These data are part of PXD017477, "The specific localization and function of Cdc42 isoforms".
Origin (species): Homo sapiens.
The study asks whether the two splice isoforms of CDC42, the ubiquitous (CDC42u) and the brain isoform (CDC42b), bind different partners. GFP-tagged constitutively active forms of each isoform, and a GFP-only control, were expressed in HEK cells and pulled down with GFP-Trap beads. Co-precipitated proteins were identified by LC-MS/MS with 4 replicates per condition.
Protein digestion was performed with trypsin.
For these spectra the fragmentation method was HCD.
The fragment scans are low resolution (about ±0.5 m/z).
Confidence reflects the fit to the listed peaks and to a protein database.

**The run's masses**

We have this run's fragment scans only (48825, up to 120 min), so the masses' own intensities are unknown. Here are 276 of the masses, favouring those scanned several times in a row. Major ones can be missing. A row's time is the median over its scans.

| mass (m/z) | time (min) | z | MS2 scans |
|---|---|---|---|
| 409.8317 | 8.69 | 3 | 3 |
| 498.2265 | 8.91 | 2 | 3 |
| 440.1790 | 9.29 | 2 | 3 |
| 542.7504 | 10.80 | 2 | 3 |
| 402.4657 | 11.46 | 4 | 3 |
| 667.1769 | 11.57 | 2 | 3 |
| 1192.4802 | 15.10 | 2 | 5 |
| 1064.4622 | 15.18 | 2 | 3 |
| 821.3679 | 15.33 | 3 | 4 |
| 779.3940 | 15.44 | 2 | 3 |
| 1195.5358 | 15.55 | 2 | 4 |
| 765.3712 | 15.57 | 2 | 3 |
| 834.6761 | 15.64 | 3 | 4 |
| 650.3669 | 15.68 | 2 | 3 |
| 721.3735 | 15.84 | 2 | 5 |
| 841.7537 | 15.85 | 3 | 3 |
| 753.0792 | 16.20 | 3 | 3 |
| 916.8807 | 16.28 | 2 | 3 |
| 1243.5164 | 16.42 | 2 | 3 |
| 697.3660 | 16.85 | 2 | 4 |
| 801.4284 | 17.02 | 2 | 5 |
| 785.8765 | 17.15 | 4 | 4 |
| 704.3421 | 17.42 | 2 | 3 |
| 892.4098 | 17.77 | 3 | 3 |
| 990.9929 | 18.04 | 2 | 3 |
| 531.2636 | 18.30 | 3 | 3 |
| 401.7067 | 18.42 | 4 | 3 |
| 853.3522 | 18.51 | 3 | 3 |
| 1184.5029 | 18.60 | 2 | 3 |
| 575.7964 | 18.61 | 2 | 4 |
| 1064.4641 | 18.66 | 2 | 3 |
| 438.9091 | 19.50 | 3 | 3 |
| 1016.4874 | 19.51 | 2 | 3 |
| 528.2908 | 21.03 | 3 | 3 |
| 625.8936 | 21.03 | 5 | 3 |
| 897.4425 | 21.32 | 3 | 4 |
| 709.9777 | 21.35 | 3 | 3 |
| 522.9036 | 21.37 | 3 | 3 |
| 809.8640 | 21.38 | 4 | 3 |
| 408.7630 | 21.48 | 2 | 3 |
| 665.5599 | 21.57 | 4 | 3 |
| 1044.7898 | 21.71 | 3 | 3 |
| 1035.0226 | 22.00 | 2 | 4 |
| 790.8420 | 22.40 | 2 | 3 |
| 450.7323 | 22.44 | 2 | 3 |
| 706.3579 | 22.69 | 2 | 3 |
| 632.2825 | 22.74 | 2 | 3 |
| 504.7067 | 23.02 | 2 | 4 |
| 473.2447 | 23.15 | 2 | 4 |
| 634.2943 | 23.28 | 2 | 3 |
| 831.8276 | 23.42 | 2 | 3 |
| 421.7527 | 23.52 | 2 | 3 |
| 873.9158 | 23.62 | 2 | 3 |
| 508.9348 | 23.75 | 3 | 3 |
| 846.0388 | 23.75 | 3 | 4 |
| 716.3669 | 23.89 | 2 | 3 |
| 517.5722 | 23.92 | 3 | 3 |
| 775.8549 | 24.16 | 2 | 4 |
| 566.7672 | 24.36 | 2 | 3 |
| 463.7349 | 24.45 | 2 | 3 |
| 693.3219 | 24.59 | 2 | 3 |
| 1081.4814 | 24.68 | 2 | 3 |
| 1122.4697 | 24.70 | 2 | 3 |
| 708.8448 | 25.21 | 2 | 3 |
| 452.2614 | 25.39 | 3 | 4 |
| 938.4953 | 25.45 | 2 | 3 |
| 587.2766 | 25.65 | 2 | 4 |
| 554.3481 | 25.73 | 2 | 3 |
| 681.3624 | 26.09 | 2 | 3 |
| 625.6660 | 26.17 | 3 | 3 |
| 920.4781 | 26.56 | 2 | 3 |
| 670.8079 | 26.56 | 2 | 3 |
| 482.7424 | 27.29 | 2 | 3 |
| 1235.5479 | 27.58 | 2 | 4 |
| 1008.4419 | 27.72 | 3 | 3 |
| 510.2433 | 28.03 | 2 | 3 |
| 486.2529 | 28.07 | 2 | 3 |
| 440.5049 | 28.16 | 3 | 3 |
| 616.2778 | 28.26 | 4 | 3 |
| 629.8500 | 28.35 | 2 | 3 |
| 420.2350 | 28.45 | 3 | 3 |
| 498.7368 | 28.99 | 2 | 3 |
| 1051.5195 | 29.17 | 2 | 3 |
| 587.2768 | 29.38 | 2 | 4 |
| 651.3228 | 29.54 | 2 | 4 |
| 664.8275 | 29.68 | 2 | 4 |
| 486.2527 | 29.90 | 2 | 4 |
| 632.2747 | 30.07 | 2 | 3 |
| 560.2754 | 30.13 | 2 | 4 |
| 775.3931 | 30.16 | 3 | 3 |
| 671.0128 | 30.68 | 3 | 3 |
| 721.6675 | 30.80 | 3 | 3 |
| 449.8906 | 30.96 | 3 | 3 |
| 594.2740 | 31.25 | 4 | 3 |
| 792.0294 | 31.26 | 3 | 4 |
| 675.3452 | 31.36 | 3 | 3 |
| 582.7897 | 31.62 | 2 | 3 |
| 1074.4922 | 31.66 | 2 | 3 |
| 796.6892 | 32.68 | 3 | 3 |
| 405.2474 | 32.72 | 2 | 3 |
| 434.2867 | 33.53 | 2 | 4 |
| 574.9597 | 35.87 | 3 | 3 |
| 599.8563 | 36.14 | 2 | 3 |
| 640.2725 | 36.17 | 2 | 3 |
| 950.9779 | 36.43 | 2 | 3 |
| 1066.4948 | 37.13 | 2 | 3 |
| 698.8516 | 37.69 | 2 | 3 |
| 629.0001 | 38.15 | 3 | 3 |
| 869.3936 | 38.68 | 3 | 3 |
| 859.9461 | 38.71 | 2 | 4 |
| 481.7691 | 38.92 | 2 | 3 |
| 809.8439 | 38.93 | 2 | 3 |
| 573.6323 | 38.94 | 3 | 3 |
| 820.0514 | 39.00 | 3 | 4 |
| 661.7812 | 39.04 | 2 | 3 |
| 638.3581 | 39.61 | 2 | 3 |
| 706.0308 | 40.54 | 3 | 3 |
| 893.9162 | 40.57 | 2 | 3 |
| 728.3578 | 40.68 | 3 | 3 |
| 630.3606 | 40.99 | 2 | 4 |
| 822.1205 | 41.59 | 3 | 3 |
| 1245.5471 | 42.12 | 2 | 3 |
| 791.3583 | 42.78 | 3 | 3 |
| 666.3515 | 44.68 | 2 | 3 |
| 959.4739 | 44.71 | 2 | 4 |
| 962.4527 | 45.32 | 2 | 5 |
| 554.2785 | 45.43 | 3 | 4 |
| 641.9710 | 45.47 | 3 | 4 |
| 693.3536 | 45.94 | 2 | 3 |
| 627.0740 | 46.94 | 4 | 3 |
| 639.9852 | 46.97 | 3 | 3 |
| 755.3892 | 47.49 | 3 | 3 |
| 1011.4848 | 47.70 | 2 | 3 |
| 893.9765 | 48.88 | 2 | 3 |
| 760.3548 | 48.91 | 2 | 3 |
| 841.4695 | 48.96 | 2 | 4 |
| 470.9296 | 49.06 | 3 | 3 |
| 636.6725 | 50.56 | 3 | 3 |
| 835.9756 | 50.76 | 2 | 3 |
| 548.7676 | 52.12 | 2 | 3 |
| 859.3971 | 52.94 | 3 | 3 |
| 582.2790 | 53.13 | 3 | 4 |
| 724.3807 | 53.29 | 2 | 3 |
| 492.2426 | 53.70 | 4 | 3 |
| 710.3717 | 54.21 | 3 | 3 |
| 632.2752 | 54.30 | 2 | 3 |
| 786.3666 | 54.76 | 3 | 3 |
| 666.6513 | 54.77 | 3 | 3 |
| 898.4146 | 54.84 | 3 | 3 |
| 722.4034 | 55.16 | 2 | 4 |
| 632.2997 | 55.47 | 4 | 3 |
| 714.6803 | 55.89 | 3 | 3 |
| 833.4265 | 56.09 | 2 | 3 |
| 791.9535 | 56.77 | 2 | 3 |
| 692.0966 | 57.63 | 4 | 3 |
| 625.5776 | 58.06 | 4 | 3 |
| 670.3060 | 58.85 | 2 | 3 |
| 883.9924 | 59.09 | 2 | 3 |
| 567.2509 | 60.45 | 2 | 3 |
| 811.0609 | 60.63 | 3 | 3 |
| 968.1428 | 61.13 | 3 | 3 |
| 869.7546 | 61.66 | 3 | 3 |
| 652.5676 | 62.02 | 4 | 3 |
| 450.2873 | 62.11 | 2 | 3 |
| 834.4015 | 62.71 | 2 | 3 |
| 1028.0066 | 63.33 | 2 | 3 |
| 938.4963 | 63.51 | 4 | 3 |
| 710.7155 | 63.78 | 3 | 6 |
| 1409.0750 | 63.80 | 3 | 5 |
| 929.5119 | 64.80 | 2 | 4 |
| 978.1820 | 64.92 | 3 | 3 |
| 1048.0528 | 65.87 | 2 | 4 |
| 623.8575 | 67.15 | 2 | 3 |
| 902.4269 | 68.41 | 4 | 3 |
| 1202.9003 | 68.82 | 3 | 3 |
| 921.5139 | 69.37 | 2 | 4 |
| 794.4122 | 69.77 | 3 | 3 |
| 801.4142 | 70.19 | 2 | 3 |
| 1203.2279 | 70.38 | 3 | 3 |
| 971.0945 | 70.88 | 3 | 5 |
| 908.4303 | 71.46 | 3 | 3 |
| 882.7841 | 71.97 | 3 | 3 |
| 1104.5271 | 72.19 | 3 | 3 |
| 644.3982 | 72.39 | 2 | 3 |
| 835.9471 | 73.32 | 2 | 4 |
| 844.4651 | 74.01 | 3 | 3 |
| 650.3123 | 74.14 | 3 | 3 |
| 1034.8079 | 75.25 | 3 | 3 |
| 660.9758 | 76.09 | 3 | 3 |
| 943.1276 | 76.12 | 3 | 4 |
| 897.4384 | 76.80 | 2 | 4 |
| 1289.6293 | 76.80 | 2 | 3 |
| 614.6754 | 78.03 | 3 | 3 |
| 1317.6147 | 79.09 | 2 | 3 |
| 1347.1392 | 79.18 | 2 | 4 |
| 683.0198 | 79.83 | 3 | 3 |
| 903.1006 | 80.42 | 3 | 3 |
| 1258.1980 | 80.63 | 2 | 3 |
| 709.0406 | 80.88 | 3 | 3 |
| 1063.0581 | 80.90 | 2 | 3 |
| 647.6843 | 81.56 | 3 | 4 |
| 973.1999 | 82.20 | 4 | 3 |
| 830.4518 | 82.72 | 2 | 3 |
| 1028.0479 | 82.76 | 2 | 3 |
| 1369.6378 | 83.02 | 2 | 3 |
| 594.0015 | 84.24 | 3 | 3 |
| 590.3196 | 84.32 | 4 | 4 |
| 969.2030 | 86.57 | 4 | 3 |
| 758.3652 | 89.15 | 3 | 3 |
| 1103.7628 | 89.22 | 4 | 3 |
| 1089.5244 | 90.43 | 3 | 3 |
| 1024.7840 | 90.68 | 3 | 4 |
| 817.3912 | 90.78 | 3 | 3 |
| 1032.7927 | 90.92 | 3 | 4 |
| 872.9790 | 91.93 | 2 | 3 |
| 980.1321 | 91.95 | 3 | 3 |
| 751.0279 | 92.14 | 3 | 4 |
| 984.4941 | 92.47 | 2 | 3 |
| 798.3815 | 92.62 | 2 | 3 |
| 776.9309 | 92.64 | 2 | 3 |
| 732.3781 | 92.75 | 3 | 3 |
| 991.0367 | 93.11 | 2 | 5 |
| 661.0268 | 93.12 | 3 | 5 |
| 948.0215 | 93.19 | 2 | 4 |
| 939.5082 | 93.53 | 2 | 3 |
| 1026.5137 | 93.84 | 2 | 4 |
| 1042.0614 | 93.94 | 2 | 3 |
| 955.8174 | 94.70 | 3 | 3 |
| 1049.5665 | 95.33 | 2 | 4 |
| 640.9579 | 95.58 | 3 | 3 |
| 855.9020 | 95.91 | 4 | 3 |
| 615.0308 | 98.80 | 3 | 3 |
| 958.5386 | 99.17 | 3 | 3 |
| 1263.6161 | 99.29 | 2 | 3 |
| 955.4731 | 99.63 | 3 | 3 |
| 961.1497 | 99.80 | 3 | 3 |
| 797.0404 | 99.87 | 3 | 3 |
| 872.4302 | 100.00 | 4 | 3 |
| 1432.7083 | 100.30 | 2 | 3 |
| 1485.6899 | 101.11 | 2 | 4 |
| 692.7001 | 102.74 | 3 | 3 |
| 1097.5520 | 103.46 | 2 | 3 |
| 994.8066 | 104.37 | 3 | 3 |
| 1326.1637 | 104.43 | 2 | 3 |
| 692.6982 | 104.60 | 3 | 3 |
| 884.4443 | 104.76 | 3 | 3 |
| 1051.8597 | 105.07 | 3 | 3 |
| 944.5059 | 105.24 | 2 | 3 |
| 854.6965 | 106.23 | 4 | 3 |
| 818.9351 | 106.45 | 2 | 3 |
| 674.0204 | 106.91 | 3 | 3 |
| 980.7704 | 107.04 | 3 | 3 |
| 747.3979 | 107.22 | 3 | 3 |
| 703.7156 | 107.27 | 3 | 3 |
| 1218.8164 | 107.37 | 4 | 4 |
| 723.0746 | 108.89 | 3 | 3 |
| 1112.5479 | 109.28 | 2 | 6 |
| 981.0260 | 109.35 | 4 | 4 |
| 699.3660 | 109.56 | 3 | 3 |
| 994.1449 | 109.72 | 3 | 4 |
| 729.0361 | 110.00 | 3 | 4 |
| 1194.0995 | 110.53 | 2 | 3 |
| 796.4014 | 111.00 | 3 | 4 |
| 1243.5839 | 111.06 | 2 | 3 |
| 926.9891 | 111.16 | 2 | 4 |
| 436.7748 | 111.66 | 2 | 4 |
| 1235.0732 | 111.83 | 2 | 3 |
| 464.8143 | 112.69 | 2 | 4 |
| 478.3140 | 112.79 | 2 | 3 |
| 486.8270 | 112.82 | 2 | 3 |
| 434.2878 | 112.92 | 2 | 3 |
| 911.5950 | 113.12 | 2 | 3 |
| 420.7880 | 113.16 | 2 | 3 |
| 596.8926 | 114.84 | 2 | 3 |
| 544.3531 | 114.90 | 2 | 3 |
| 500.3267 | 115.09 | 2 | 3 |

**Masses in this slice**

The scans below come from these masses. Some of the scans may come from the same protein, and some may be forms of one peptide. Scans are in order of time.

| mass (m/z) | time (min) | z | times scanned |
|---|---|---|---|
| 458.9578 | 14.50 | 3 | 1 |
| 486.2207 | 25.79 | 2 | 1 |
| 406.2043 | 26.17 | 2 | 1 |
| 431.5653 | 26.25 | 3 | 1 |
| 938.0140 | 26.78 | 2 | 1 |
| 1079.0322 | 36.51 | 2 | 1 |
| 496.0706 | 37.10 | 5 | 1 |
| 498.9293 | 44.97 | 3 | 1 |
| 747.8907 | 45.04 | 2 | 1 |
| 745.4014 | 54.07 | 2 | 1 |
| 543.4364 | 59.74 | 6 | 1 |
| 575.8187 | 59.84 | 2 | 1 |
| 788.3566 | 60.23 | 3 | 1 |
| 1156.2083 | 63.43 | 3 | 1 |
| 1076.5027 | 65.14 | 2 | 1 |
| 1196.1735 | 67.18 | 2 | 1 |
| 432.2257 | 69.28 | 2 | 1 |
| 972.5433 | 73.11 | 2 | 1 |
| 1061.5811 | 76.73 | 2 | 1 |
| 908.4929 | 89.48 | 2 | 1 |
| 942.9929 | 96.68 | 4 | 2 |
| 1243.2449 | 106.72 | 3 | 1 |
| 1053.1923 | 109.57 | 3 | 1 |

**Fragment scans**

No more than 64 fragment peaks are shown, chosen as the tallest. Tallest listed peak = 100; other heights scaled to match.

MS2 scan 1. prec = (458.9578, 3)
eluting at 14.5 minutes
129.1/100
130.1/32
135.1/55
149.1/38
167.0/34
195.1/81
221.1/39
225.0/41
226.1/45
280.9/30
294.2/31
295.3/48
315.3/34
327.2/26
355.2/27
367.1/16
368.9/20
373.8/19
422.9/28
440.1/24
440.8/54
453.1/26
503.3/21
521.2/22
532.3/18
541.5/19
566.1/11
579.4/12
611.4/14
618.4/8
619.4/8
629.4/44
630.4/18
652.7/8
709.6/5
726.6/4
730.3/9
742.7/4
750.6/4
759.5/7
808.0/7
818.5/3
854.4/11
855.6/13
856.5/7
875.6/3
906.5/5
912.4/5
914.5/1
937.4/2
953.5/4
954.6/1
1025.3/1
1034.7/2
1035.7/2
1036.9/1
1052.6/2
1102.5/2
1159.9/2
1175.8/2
Fragment ions:
532.3: y5
629.4: y6
315.3: y6²⁺
854.4: y8
953.5: y9
541.5: y10²⁺
440.1: y12³⁺
195.1: b2
294.2: b3
521.2: b5
618.4: b6
373.8: b7²⁺
129.1: y1-H2O
611.4: y6-H2O
503.3: b5-H2O
167.0: a2
453.1: precursor-H2O³⁺
630.4: y6 M+1
954.6: y9 M+1
Ranking:
#1 GHVKVPKPTGVKK (confident, 99%)

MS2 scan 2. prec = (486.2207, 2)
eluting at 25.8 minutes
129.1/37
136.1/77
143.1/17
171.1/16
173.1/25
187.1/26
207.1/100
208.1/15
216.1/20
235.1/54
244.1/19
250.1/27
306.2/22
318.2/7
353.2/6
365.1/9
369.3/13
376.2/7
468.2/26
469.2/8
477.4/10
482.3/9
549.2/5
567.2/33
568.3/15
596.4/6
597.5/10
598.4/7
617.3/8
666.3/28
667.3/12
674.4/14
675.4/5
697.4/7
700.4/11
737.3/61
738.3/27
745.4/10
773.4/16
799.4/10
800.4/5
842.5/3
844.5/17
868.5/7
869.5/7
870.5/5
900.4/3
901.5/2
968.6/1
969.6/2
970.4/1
Fragment ions:
250.1: y2
365.1: y3
468.2: y4
567.2: y5
666.3: y6
737.3: y7
369.3: y7²⁺
900.4: y8
235.1: b2
306.2: b3
129.1: y1-H2O
549.2: y5-H2O
207.1: a2
477.4: precursor-H2O²⁺
136.1: immonium Y
469.2: y4 M+1
568.3: y5 M+1
667.3: y6 M+1
738.3: y7 M+1
Ranking:
#1 AYAVVCDCK (fairly confident, 90%)

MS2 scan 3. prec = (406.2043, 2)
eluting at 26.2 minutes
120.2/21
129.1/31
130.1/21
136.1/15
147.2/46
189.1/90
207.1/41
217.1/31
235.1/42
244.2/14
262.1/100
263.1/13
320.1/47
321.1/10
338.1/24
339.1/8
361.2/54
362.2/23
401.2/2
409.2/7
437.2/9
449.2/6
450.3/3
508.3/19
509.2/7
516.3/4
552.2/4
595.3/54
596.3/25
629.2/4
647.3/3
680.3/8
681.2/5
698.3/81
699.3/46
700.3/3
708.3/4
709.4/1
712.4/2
Fragment ions:
147.2: y1
262.1: y2
361.2: y3
508.3: y4
595.3: y5
698.3: y6
217.1: b2
129.1: y1-H2O
244.2: y2-H2O
680.3: y6-H2O
647.3: b6-H2O
189.1: a2
120.2: immonium F
509.2: y4 M+1
596.3: y5 M+1
699.3: y6 M+1
Ranking:
#1 LCSFVDK (fairly confident, 90%)

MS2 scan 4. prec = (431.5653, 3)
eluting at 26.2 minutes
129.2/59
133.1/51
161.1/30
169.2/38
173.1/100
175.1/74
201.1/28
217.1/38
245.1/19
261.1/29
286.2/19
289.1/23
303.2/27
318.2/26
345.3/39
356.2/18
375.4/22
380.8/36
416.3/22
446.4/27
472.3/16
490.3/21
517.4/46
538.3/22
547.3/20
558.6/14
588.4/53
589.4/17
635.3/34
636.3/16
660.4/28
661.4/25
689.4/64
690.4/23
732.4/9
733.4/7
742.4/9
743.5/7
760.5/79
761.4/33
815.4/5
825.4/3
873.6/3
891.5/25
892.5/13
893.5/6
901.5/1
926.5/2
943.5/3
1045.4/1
Fragment ions:
175.1: y1
303.2: y2
416.3: y3
517.4: y4
588.4: y5
689.4: y6
345.3: y6²⁺
760.5: y7
380.8: y7²⁺
891.5: y8
446.4: y8²⁺
161.1: b2
289.1: b3
286.2: y2-NH3
742.4: y7-H2O
873.6: y8-H2O
133.1: a2
261.1: a3
589.4: y5 M+1
690.4: y6 M+1
761.4: y7 M+1
892.5: y8 M+1
Ranking:
#1 GCQLMATATLKR (fairly confident, 90%)

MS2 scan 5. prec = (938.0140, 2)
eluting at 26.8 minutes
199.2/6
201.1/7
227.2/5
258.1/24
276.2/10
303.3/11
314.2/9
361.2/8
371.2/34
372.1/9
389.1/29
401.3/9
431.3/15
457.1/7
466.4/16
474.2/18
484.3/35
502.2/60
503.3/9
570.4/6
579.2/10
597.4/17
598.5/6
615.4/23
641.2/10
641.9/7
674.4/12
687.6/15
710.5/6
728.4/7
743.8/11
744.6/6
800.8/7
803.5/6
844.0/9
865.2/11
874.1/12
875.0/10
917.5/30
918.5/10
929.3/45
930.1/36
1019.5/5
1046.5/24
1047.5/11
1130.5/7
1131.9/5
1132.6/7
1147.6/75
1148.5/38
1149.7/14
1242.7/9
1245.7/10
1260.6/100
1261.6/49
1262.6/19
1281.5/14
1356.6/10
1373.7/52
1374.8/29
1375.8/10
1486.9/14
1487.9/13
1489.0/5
Fragment ions:
303.3: y2
431.3: y3
674.4: y5
803.5: y6
917.5: y7
1046.5: y8
1147.6: y9
1260.6: y10
1373.7: y11
687.6: y11²⁺
1486.9: y12
800.8: y13²⁺
844.0: y14²⁺
276.2: b3
389.1: b4
502.2: b5
615.4: b6
728.4: b7
865.2: b15²⁺
1130.5: y9-NH3
1242.7: y10-H2O
1356.6: y11-NH3
258.1: b3-H2O
371.2: b4-H2O
484.3: b5-H2O
597.4: b6-H2O
710.5: b7-H2O
361.2: a4
474.2: a5
929.3: precursor-H2O²⁺
372.1: b4-H2O M+1
503.3: b5 M+1
598.5: b6-H2O M+1
918.5: y7 M+1
1047.5: y8 M+1
1148.5: y9 M+1
1261.6: y10 M+1
1374.8: y11 M+1
1487.9: y12 M+1
Ranking:
#1 TSSLLILTENENEKRK (confident, 99%)

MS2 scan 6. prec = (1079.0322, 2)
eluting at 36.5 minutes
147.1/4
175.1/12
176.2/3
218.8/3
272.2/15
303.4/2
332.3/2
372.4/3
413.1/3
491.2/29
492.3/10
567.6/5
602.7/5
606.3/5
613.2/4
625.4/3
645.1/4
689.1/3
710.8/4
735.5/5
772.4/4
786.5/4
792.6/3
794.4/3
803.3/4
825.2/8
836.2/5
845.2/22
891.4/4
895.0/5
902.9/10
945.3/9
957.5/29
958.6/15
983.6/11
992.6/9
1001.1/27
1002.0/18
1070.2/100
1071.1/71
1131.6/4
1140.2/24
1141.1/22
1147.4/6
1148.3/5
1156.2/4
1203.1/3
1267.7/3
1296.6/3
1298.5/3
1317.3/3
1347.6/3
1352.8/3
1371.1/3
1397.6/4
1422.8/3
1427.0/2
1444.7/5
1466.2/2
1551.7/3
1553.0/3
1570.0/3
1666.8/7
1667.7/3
Fragment ions:
175.1: y1
491.2: y4
606.3: y5
891.4: y7
794.4: y13²⁺
845.2: y14²⁺
902.9: y15²⁺
1422.8: b12
1551.7: b13
1666.8: b14
1070.2: precursor-H2O²⁺
492.3: y4 M+1
1667.7: b14 M+1
Ranking:
#1 [Gln->pyro-Glu]-QLEDTVALRQEREDSTQR (confident, 99%)

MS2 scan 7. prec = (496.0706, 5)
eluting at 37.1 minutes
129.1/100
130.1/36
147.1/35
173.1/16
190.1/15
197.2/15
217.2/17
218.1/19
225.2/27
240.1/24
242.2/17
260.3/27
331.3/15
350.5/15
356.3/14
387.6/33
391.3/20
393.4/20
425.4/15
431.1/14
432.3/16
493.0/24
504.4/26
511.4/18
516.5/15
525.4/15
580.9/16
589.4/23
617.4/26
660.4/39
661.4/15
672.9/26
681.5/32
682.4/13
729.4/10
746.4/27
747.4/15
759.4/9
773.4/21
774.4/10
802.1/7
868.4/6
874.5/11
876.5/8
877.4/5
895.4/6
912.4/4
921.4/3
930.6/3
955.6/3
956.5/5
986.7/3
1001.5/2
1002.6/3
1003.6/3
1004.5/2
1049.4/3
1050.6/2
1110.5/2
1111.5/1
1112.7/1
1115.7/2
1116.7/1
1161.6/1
Fragment ions:
147.1: y1
260.3: y2
391.3: y3
504.4: y4
617.4: y5
746.4: y6
874.5: y7
1002.6: y8
1115.7: y9
912.4: b8
1049.4: b9
525.4: b9²⁺
589.4: b10²⁺
393.4: b10³⁺
431.1: b11³⁺
681.5: b12²⁺
802.1: b14²⁺
930.6: b16²⁺
129.1: y1-H2O
242.2: y2-H2O
240.1: b2-H2O
895.4: b8-NH3
747.4: y6 M+1
1050.6: b9 M+1
1116.7: y9 M+1
Ranking:
#1 KEVHDSESHQLALQKEILMLK (confident, 99%)

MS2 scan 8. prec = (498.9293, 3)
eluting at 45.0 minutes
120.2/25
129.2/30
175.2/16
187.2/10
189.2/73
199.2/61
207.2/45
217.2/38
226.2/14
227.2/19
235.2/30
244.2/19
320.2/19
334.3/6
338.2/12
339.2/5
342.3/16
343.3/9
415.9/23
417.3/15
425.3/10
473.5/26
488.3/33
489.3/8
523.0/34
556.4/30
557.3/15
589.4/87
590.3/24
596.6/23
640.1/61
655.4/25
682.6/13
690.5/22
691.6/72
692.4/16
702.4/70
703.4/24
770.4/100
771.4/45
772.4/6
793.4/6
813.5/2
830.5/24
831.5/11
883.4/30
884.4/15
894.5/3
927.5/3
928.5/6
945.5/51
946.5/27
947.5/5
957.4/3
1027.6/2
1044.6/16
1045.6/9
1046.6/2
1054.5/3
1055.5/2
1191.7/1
Against scan 3, this peptide measures about 683.37 Da heavier. The peaks in common include scan 3's b2. Shifted by that mass: that scan's y1 to 830.5 (y7 here), y2 to 945.5 (y8 here), y3 to 1044.6 (y9 here), y4 to 1191.7 (y10 here).
Fragment ions:
175.2: y1
417.3: y3
488.3: y4
589.4: y5
702.4: y6
830.5: y7
415.9: y7²⁺
945.5: y8
473.5: y8²⁺
1044.6: y9
523.0: y9²⁺
1191.7: y10
596.6: y10²⁺
640.1: y11²⁺
691.6: y12²⁺
217.2: b2
226.2: b4²⁺
793.4: b7
813.5: y7-NH3
927.5: y8-H2O
928.5: y8-NH3
682.6: y12-H2O²⁺
189.2: a2
120.2: immonium F
489.3: y4 M+1
590.3: y5 M+1
703.4: y6 M+1
831.5: y7 M+1
946.5: y8 M+1
1045.6: y9 M+1
Ranking:
#1 LCSFVDKLTAQNR (fairly confident, 90%)

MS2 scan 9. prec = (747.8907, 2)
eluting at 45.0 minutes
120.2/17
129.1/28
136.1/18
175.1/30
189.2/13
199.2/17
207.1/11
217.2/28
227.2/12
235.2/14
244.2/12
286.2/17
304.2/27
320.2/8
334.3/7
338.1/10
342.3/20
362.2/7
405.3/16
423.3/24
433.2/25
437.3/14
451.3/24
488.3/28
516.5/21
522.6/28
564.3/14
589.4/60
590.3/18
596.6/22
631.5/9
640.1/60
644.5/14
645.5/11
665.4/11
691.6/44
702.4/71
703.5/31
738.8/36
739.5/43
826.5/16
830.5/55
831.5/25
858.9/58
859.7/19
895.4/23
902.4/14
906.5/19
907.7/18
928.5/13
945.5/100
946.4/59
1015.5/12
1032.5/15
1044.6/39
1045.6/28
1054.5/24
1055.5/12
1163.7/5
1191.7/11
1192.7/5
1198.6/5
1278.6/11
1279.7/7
The same neutral mass as scan 8, at another charge and at about the same time. Recurring here: scan 8's y6, y7, y8, y9, y10, y10²⁺, y11²⁺ and y12²⁺.
Fragment ions:
175.1: y1
488.3: y4
589.4: y5
702.4: y6
830.5: y7
945.5: y8
1044.6: y9
1191.7: y10
596.6: y10²⁺
1278.6: y11
640.1: y11²⁺
691.6: y12²⁺
217.2: b2
304.2: b3
451.3: b4
665.4: b6
906.5: b8
928.5: y8-NH3
199.2: b2-H2O
286.2: b3-H2O
433.2: b4-H2O
189.2: a2
423.3: a4
738.8: precursor-H2O²⁺
120.2: immonium F
590.3: y5 M+1
703.5: y6 M+1
831.5: y7 M+1
946.4: y8 M+1
1045.6: y9 M+1
1192.7: y10 M+1
1279.7: y11 M+1
Ranking:
#1 LCSFVDKLTAQNR (fairly confident, 90%)

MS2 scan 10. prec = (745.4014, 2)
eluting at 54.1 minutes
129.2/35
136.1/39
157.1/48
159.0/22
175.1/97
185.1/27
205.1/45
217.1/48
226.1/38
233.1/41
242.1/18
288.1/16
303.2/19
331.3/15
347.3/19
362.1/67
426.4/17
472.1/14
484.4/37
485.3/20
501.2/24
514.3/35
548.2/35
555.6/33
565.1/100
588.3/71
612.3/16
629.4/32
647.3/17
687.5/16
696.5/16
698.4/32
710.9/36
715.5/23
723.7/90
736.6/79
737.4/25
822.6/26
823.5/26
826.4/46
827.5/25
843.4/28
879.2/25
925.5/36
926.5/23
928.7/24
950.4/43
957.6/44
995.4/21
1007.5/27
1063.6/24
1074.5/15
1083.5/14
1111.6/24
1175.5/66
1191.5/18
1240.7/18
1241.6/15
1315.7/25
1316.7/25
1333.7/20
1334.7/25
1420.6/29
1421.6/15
Fragment ions:
175.1: y1
331.3: y2
501.2: y4
715.5: y6
843.4: y7
472.1: y8²⁺
565.1: y9²⁺
629.4: y10²⁺
233.1: b2
362.1: b3
548.2: b4
647.3: b5
1315.7: b11
157.1: y1-H2O
426.4: y3-H2O
1111.6: y9-NH3
1240.7: y10-NH3
205.1: a2
736.6: precursor-H2O²⁺
159.0: immonium W
1241.6: y10-NH3 M+1
1316.7: b11 M+1
Ranking:
#1 TMEWVQTIGLRR (confident, 99%)

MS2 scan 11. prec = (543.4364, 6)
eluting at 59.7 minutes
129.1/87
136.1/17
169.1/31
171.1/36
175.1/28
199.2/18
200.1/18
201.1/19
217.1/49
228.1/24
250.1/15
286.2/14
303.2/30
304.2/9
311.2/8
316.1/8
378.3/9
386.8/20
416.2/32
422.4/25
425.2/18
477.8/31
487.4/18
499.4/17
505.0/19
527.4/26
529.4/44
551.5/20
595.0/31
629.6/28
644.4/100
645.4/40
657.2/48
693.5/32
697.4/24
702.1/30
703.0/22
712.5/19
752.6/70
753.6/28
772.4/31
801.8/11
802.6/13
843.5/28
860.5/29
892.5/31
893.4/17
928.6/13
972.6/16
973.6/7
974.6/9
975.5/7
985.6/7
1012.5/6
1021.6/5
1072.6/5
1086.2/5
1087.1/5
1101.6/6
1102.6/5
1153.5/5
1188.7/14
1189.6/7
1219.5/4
Fragment ions:
175.1: y1
303.2: y2
416.2: y3
529.4: y4
644.4: y5
772.4: y6
386.8: y6²⁺
843.5: y7
422.4: y7²⁺
972.6: y8
1101.6: y9
551.5: y9²⁺
1188.7: y10
595.0: y10²⁺
702.1: y12²⁺
752.6: y13²⁺
801.8: y14²⁺
657.2: b16³⁺
286.2: y2-NH3
892.5: b7-H2O
217.1: a2
645.4: y5 M+1
973.6: y8 M+1
1102.6: y9 M+1
1189.6: y10 M+1
Ranking:
#1 IMNHEERFQFPSHVTDVSEEAKDLIQR (confident, 99%)

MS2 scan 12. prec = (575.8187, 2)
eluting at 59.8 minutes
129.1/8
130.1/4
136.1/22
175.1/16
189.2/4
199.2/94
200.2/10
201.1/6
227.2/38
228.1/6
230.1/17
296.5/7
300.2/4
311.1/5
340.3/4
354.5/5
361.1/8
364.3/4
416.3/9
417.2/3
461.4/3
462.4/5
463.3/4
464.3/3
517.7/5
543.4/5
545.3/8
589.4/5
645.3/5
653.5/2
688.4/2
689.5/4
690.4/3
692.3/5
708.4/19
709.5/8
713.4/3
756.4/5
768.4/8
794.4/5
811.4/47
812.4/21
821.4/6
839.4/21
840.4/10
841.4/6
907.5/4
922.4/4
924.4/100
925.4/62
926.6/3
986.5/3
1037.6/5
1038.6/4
Fragment ions:
175.1: y1
416.3: y3
545.3: y4
708.4: y5
811.4: y6
924.4: y7
1037.6: y8
227.2: b2
340.3: b3
794.4: y6-NH3
907.5: y7-NH3
199.2: a2
136.1: immonium Y
417.2: y3 M+1
709.5: y5 M+1
812.4: y6 M+1
925.4: y7 M+1
1038.6: y8 M+1
Ranking:
#1 LILCYEIQR (fairly confident, 90%)

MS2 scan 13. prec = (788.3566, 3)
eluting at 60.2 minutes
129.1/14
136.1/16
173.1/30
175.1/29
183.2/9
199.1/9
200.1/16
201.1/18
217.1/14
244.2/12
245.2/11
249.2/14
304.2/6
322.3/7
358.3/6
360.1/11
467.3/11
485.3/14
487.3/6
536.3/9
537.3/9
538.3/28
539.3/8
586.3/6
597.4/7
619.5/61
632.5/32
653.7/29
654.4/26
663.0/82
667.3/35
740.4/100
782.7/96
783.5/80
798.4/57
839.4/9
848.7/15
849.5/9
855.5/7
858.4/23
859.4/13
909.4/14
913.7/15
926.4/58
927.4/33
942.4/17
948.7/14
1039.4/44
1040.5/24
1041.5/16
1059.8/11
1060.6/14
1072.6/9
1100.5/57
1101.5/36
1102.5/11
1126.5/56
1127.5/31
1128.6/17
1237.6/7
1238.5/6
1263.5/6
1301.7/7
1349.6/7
Fragment ions:
175.1: y1
304.2: y2
467.3: y3
538.3: y4
667.3: y5
798.4: y6
926.4: y7
1039.4: y8
1126.5: y9
1263.5: y10
632.5: y10²⁺
1059.8: y17²⁺
360.1: b3
858.4: b7
1100.5: b9
1237.6: b10
619.5: b10²⁺
663.0: b11²⁺
913.7: b15²⁺
909.4: y7-NH3
217.1: a2
782.7: precursor-H2O³⁺
136.1: immonium Y
539.3: y4 M+1
859.4: b7 M+1
927.4: y7 M+1
1040.5: y8 M+1
1101.5: b9 M+1
1127.5: y9 M+1
1238.5: b10 M+1
Ranking:
#1 DEDVQRDLEHSLQMEAYER (confident, 99%)

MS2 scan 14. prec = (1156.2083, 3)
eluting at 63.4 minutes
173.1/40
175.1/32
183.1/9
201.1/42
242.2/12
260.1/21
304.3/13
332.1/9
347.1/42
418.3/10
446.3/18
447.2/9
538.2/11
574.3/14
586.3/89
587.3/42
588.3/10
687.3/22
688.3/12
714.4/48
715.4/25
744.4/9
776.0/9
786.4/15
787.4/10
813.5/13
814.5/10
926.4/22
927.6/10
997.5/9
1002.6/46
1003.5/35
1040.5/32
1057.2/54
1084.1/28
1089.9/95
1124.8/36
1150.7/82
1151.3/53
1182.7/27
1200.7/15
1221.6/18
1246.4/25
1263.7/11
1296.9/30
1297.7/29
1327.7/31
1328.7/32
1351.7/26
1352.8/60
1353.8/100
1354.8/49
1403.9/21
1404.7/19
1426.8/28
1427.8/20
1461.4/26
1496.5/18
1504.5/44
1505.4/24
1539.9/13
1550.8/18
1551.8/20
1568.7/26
Against scan 13, this peptide measures about 1103.56 Da heavier. Shared peaks include scan 13's y1, y2, y4, y7 and y10.
Fragment ions:
175.1: y1
304.3: y2
538.2: y4
926.4: y7
1263.7: y10
1002.6: y16²⁺
1124.8: y18²⁺
1296.9: y21²⁺
1403.9: y23²⁺
1504.5: y25²⁺
1568.7: y26²⁺
1089.9: y27³⁺
201.1: b2
332.1: b3
183.1: b2-H2O
173.1: a2
1246.4: y20²⁺ or y10-NH3
927.6: y7 M+1
Ranking:
#1 SIMQSNTLTKDEDVQRDLEHSLQMEAYER (confident, 99%)

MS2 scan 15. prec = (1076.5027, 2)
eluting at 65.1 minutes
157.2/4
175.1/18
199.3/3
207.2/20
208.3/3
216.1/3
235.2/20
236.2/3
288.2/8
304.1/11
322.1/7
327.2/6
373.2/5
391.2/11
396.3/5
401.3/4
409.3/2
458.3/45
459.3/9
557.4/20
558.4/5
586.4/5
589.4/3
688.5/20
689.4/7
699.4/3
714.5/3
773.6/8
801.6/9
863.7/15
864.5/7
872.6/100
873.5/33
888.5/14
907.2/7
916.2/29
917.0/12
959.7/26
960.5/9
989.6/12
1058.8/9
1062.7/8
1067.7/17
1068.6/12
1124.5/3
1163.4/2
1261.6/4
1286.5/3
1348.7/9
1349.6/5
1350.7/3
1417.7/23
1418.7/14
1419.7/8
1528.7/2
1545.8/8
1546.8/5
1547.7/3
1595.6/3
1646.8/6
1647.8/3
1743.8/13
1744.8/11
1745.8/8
Fragment ions:
175.1: y1
288.2: y2
401.3: y3
458.3: y4
557.4: y5
688.5: y6
801.6: y7
888.5: y8
1417.7: y13
1545.8: y14
773.6: y14²⁺
1646.8: y15
1743.8: y16
872.6: y16²⁺
916.2: y17²⁺
959.7: y18²⁺
235.2: b2
322.1: b3
409.3: b4
1595.6: b15
989.6: b19²⁺
157.2: y1-H2O
1528.7: y14-NH3
863.7: y16-H2O²⁺
304.1: b3-H2O
391.2: b4-H2O
589.4: b6-H2O
1163.4: b11-H2O
207.2: a2
1067.7: precursor-H2O²⁺
459.3: y4 M+1
558.4: y5 M+1
689.4: y6 M+1
1418.7: y13 M+1
1546.8: y14 M+1
1647.8: y15 M+1
1744.8: y16 M+1
Ranking:
#1 SFSSPTQCSH[+15.9949]CT[-18.0106]SLMVGLIR (doubtful, 30%)

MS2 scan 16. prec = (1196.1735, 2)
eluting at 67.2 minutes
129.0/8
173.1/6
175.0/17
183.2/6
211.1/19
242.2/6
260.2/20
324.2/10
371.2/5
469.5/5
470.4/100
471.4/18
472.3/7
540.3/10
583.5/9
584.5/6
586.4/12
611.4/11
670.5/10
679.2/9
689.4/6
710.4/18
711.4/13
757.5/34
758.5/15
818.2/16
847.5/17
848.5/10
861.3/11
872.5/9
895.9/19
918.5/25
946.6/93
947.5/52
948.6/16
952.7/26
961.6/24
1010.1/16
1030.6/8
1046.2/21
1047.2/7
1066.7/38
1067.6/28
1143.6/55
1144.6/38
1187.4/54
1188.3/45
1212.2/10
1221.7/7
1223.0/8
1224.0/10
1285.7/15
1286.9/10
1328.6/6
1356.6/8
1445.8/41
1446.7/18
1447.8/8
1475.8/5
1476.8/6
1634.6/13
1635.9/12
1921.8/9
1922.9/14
Fragment ions:
260.2: y2
470.4: y4
583.5: y5
670.5: y6
757.5: y7
872.5: y8
1445.8: y13
611.4: b5
710.4: b6
847.5: b7
946.6: b8
1285.7: b11
1356.6: b12
818.2: b14²⁺
961.6: b17²⁺
1010.1: b18²⁺
1066.7: b19²⁺
129.0: y1-H2O
918.5: a8
1187.4: precursor-H2O²⁺
471.4: y4 M+1
758.5: y7 M+1
848.5: b7 M+1
947.5: b8 M+1
1446.7: y13 M+1
Ranking:
#1 LRNQVVHVPLEAYDSSLPLIK (confident, 99%)

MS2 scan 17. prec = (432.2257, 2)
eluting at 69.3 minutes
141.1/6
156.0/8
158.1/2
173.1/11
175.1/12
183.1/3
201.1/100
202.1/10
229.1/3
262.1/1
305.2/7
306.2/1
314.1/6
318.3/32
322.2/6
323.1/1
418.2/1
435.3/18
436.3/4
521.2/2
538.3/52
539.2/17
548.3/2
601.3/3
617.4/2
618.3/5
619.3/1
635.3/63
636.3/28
Fragment ions:
175.1: y1
322.2: y2
435.3: y3
538.3: y4
635.3: y5
318.3: y5²⁺
229.1: b2
305.2: y2-NH3
618.3: y5-NH3
201.1: a2
436.3: y3 M+1
539.2: y4 M+1
619.3: y5-NH3 M+1
636.3: y5 M+1
Ranking:
#1 DIPCIFR (fairly confident, 90%)

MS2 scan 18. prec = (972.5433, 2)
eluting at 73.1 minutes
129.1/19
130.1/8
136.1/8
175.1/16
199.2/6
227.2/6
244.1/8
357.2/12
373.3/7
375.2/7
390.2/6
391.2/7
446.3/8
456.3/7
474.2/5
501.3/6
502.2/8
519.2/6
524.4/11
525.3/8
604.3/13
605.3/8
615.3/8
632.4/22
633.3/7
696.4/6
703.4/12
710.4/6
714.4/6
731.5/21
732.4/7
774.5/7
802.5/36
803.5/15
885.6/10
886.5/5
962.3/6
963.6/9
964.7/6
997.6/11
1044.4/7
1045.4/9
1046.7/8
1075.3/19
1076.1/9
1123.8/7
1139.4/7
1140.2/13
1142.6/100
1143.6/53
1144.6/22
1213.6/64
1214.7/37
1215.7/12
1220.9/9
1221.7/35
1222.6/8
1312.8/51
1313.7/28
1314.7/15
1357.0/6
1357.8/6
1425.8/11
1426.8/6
Fragment ions:
175.1: y1
1142.6: y11
1213.6: y12
1312.8: y13
1425.8: y14
390.2: b3
519.2: b4
632.4: b5
731.5: b6
885.6: b17²⁺
373.3: b3-NH3
501.3: b4-H2O
502.2: b4-NH3
615.3: b5-NH3
714.4: b6-NH3
604.3: a5
703.4: a6
774.5: a7
802.5: y7 or b7
963.6: precursor-H2O²⁺
633.3: b5 M+1
732.4: b6 M+1
1143.6: y11 M+1
1214.7: y12 M+1
1313.7: y13 M+1
1426.8: y14 M+1
Ranking:
#1 KFNEIVAPGSVQCLAVLR (fairly confident, 90%)

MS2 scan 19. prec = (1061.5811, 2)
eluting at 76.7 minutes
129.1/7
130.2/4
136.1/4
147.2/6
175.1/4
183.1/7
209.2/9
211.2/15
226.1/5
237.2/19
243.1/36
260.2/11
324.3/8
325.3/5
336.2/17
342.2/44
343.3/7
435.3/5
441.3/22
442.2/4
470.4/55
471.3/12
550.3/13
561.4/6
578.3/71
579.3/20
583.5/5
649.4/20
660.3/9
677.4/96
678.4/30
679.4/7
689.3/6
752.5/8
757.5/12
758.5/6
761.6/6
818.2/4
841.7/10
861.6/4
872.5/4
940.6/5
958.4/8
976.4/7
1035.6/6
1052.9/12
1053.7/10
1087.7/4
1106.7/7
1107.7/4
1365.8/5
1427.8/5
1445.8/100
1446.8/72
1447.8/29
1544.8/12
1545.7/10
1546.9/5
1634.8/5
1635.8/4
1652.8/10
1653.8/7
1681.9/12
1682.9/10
Compared with scan 16, the neutral mass is about 269.18 Da lighter. The peaks in common include scan 16's y2, y4, y5, y7, y8 and y13. Shifted by that mass: that scan's b5 to 342.2 (b3 here), b6 to 441.3 (b4 here), b7 to 578.3 (b5 here), b8 to 677.4 (b6 here), b12 to 1087.7 (b10 here).
Fragment ions:
147.2: y1
260.2: y2
470.4: y4
583.5: y5
757.5: y7
872.5: y8
1035.6: y9
1106.7: y10
1445.8: y13
1544.8: y14
1681.9: y15
841.7: y15²⁺
940.6: y17²⁺
243.1: b2
342.2: b3
441.3: b4
578.3: b5
677.4: b6
1087.7: b10
1365.8: b12
1652.8: b15
129.1: y1-H2O
1427.8: y13-H2O
226.1: b2-NH3
324.3: b3-H2O
561.4: b5-NH3
660.3: b6-NH3
1634.8: b15-H2O
550.3: a5
649.4: a6
1052.9: precursor-H2O²⁺
136.1: immonium Y
442.2: b4 M+1
471.3: y4 M+1
579.3: b5 M+1
678.4: b6 M+1
758.5: y7 M+1
1107.7: y10 M+1
1446.8: y13 M+1
1545.7: y14 M+1
1653.8: b15 M+1
1682.9: y15 M+1
Ranking:
#1 NQVVHVPLEAYDSSLPLIK (confident, 99%)

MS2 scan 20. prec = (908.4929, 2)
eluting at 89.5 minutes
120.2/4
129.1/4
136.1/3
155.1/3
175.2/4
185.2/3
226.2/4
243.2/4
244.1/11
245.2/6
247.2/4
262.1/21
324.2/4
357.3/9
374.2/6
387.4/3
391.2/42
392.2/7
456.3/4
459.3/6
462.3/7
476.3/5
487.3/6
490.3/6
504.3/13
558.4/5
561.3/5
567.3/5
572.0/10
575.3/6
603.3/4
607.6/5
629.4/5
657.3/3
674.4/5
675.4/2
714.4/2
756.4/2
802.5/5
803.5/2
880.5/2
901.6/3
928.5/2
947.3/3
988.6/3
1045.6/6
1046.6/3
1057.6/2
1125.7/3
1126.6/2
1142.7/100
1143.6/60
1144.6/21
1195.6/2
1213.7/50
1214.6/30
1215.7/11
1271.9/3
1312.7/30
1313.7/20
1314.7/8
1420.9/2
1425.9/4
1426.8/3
Compared with scan 18, the neutral mass is about 128.10 Da lighter. Recurring here: that scan's y1, y11, y12, y13 and y14. Moved by the same mass: that scan's b3 to 262.1 (b2 here), b4 to 391.2 (b3 here), b5 to 504.3 (b4 here), b6 to 603.3 (b5 here).
Fragment ions:
175.2: y1
387.4: y3
802.5: y7
901.6: y8
988.6: y9
1045.6: y10
1142.7: y11
572.0: y11²⁺
1213.7: y12
607.6: y12²⁺
1312.7: y13
1425.9: y14
262.1: b2
391.2: b3
504.3: b4
603.3: b5
244.1: b2-H2O
374.2: b3-NH3
487.3: b4-NH3
476.3: a4
575.3: a5
392.2: b3 M+1
803.5: y7 M+1
1046.6: y10 M+1
1143.6: y11 M+1
1214.6: y12 M+1
1313.7: y13 M+1
1426.8: y14 M+1
Ranking:
#1 FNEIVAPGSVQCLAVLR (fairly confident, 90%)

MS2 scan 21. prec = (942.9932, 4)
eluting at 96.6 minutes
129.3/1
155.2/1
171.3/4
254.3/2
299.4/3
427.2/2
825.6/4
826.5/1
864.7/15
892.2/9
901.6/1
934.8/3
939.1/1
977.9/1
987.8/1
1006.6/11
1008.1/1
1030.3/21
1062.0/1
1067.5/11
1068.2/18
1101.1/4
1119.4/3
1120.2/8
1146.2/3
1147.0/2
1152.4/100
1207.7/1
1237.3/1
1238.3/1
Fragment ions:
427.2: y7²⁺
1067.5: y29³⁺
1119.4: y31³⁺
1068.2: b11
171.3: b2-H2O
Ranking:
#1 STQPGVIASQVLDLRDDEFSVSSVLASDVIHATRR (tentative, 60%)

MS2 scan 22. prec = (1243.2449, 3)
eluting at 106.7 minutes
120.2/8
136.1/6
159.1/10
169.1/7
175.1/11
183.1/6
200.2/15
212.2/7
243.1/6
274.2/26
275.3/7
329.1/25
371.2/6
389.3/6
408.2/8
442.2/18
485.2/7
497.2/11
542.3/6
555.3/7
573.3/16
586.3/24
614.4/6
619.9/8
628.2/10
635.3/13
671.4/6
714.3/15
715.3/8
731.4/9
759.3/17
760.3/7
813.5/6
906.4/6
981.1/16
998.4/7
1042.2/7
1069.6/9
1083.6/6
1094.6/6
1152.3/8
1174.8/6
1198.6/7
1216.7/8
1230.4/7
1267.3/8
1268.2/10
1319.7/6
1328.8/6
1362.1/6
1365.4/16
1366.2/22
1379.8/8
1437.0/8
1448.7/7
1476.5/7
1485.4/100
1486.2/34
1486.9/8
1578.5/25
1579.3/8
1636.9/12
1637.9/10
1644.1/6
Fragment ions:
175.1: y1
274.2: y2
389.3: y3
635.3: y5
906.4: y8
1069.6: y9
1198.6: y10
1448.7: y12
1042.2: y18²⁺
1365.4: y25²⁺
1437.0: y27²⁺
1485.4: y28²⁺
1578.5: y29²⁺
200.2: b2
329.1: b3
442.2: b4
573.3: b5
759.3: b6
998.4: b9
371.2: y3-H2O
183.1: b2-NH3
555.3: b5-H2O
731.4: a6
136.1: immonium Y
159.1: immonium W
760.3: b6 M+1
Ranking:
#1 AQELMWPAAPVACSCSPTHVTVYSEYGVDVFDVR (fairly confident, 90%)

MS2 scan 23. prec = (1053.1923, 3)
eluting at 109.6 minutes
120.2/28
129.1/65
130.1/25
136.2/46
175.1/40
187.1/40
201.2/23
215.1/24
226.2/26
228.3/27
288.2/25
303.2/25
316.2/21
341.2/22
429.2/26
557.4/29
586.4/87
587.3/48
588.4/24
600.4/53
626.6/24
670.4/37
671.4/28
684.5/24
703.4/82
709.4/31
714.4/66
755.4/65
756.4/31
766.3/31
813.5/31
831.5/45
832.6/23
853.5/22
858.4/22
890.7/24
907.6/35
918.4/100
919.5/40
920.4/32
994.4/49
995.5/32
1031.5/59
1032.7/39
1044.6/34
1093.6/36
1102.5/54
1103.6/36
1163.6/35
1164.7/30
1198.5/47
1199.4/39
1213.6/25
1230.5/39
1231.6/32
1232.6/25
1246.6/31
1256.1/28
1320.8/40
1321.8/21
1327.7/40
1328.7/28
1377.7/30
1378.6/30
Fragment ions:
175.1: y1
303.2: y2
600.4: y5
703.4: y6
831.5: y7
918.4: y8
1031.5: y9
1102.5: y10
1230.5: y11
1377.7: y12
755.4: b6
1213.6: y11-NH3
853.5: y15-H2O²⁺
201.2: a2
120.2: immonium F
136.2: immonium Y
756.4: b6 M+1
832.6: y7 M+1
1032.7: y9 M+1
1103.6: y10 M+1
1231.6: y11 M+1
Ranking:
#1 DLRLEQPYFSANAQFFQALSQCPSLQR (fairly confident, 90%)

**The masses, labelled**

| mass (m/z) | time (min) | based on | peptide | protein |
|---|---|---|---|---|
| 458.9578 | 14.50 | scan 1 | GHVKVPKPTGVKK | CDC42BPB |
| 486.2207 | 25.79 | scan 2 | AYAVVCDCK | CDC42BPB |
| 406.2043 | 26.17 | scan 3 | LCSFVDK | CDC42BPB |
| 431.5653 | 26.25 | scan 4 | GCQLMATATLKR | CDC42BPB |
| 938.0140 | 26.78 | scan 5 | TSSLLILTENENEKRK | CDC42BPB |
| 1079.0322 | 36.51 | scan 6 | [Gln->pyro-Glu]-QLEDTVALRQEREDSTQR | CDC42BPB |
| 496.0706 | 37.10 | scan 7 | KEVHDSESHQLALQKEILMLK | CDC42BPB |
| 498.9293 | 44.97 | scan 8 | LCSFVDKLTAQNR | CDC42BPB |
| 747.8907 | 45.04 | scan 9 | LCSFVDKLTAQNR | CDC42BPB |
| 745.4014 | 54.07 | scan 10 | TMEWVQTIGLRR | CDC42BPB |
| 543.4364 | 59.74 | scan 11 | IMNHEERFQFPSHVTDVSEEAKDLIQR | CDC42BPB |
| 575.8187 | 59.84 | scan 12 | LILCYEIQR | CDC42BPB |
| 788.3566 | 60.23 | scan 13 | DEDVQRDLEHSLQMEAYER | CDC42BPB |
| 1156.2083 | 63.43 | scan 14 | SIMQSNTLTKDEDVQRDLEHSLQMEAYER | CDC42BPB |
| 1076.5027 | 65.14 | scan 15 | SFSSPTQCSH[+15.9949]CT[-18.0106]SLMVGLIR (only a guess) | CDC42BPB, if the peptide is right |
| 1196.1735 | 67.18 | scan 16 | LRNQVVHVPLEAYDSSLPLIK | CDC42BPB |
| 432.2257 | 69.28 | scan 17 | DIPCIFR | CDC42BPB (or a close relative) |
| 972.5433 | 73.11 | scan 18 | KFNEIVAPGSVQCLAVLR | CDC42BPB |
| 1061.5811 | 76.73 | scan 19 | NQVVHVPLEAYDSSLPLIK | CDC42BPB |
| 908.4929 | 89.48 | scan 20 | FNEIVAPGSVQCLAVLR | CDC42BPB |
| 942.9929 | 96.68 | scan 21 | STQPGVIASQVLDLRDDEFSVSSVLASDVIHATRR (uncertain) | CDC42BPB, if the peptide is right |
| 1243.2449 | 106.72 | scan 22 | AQELMWPAAPVACSCSPTHVTVYSEYGVDVFDVR | CDC42BPB |
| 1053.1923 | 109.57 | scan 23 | DLRLEQPYFSANAQFFQALSQCPSLQR | FBXL18 |

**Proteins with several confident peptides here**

- Scans 1, 2, 3, 4, 5, 6, 7, 8, 9, 10, 11, 12, 13, 14, 16, 17, 18, 19, 20 and 22: 19 peptides of Serine/threonine-protein kinase MRCK beta (CDC42BPB, Q9Y5S2). These scans cover residues 293-319, 417-445, 510-527, 717-737, 783-795, 1100-1112, 1117-1125, 1171-1177, 1189-1204, 1221-1241, 1327-1338, 1351-1359, 1366-1383 and 1457-1502 of its 1711 residues. 1 of the peptides could also come from a close relative. Scans 15 and 21 may belong here too.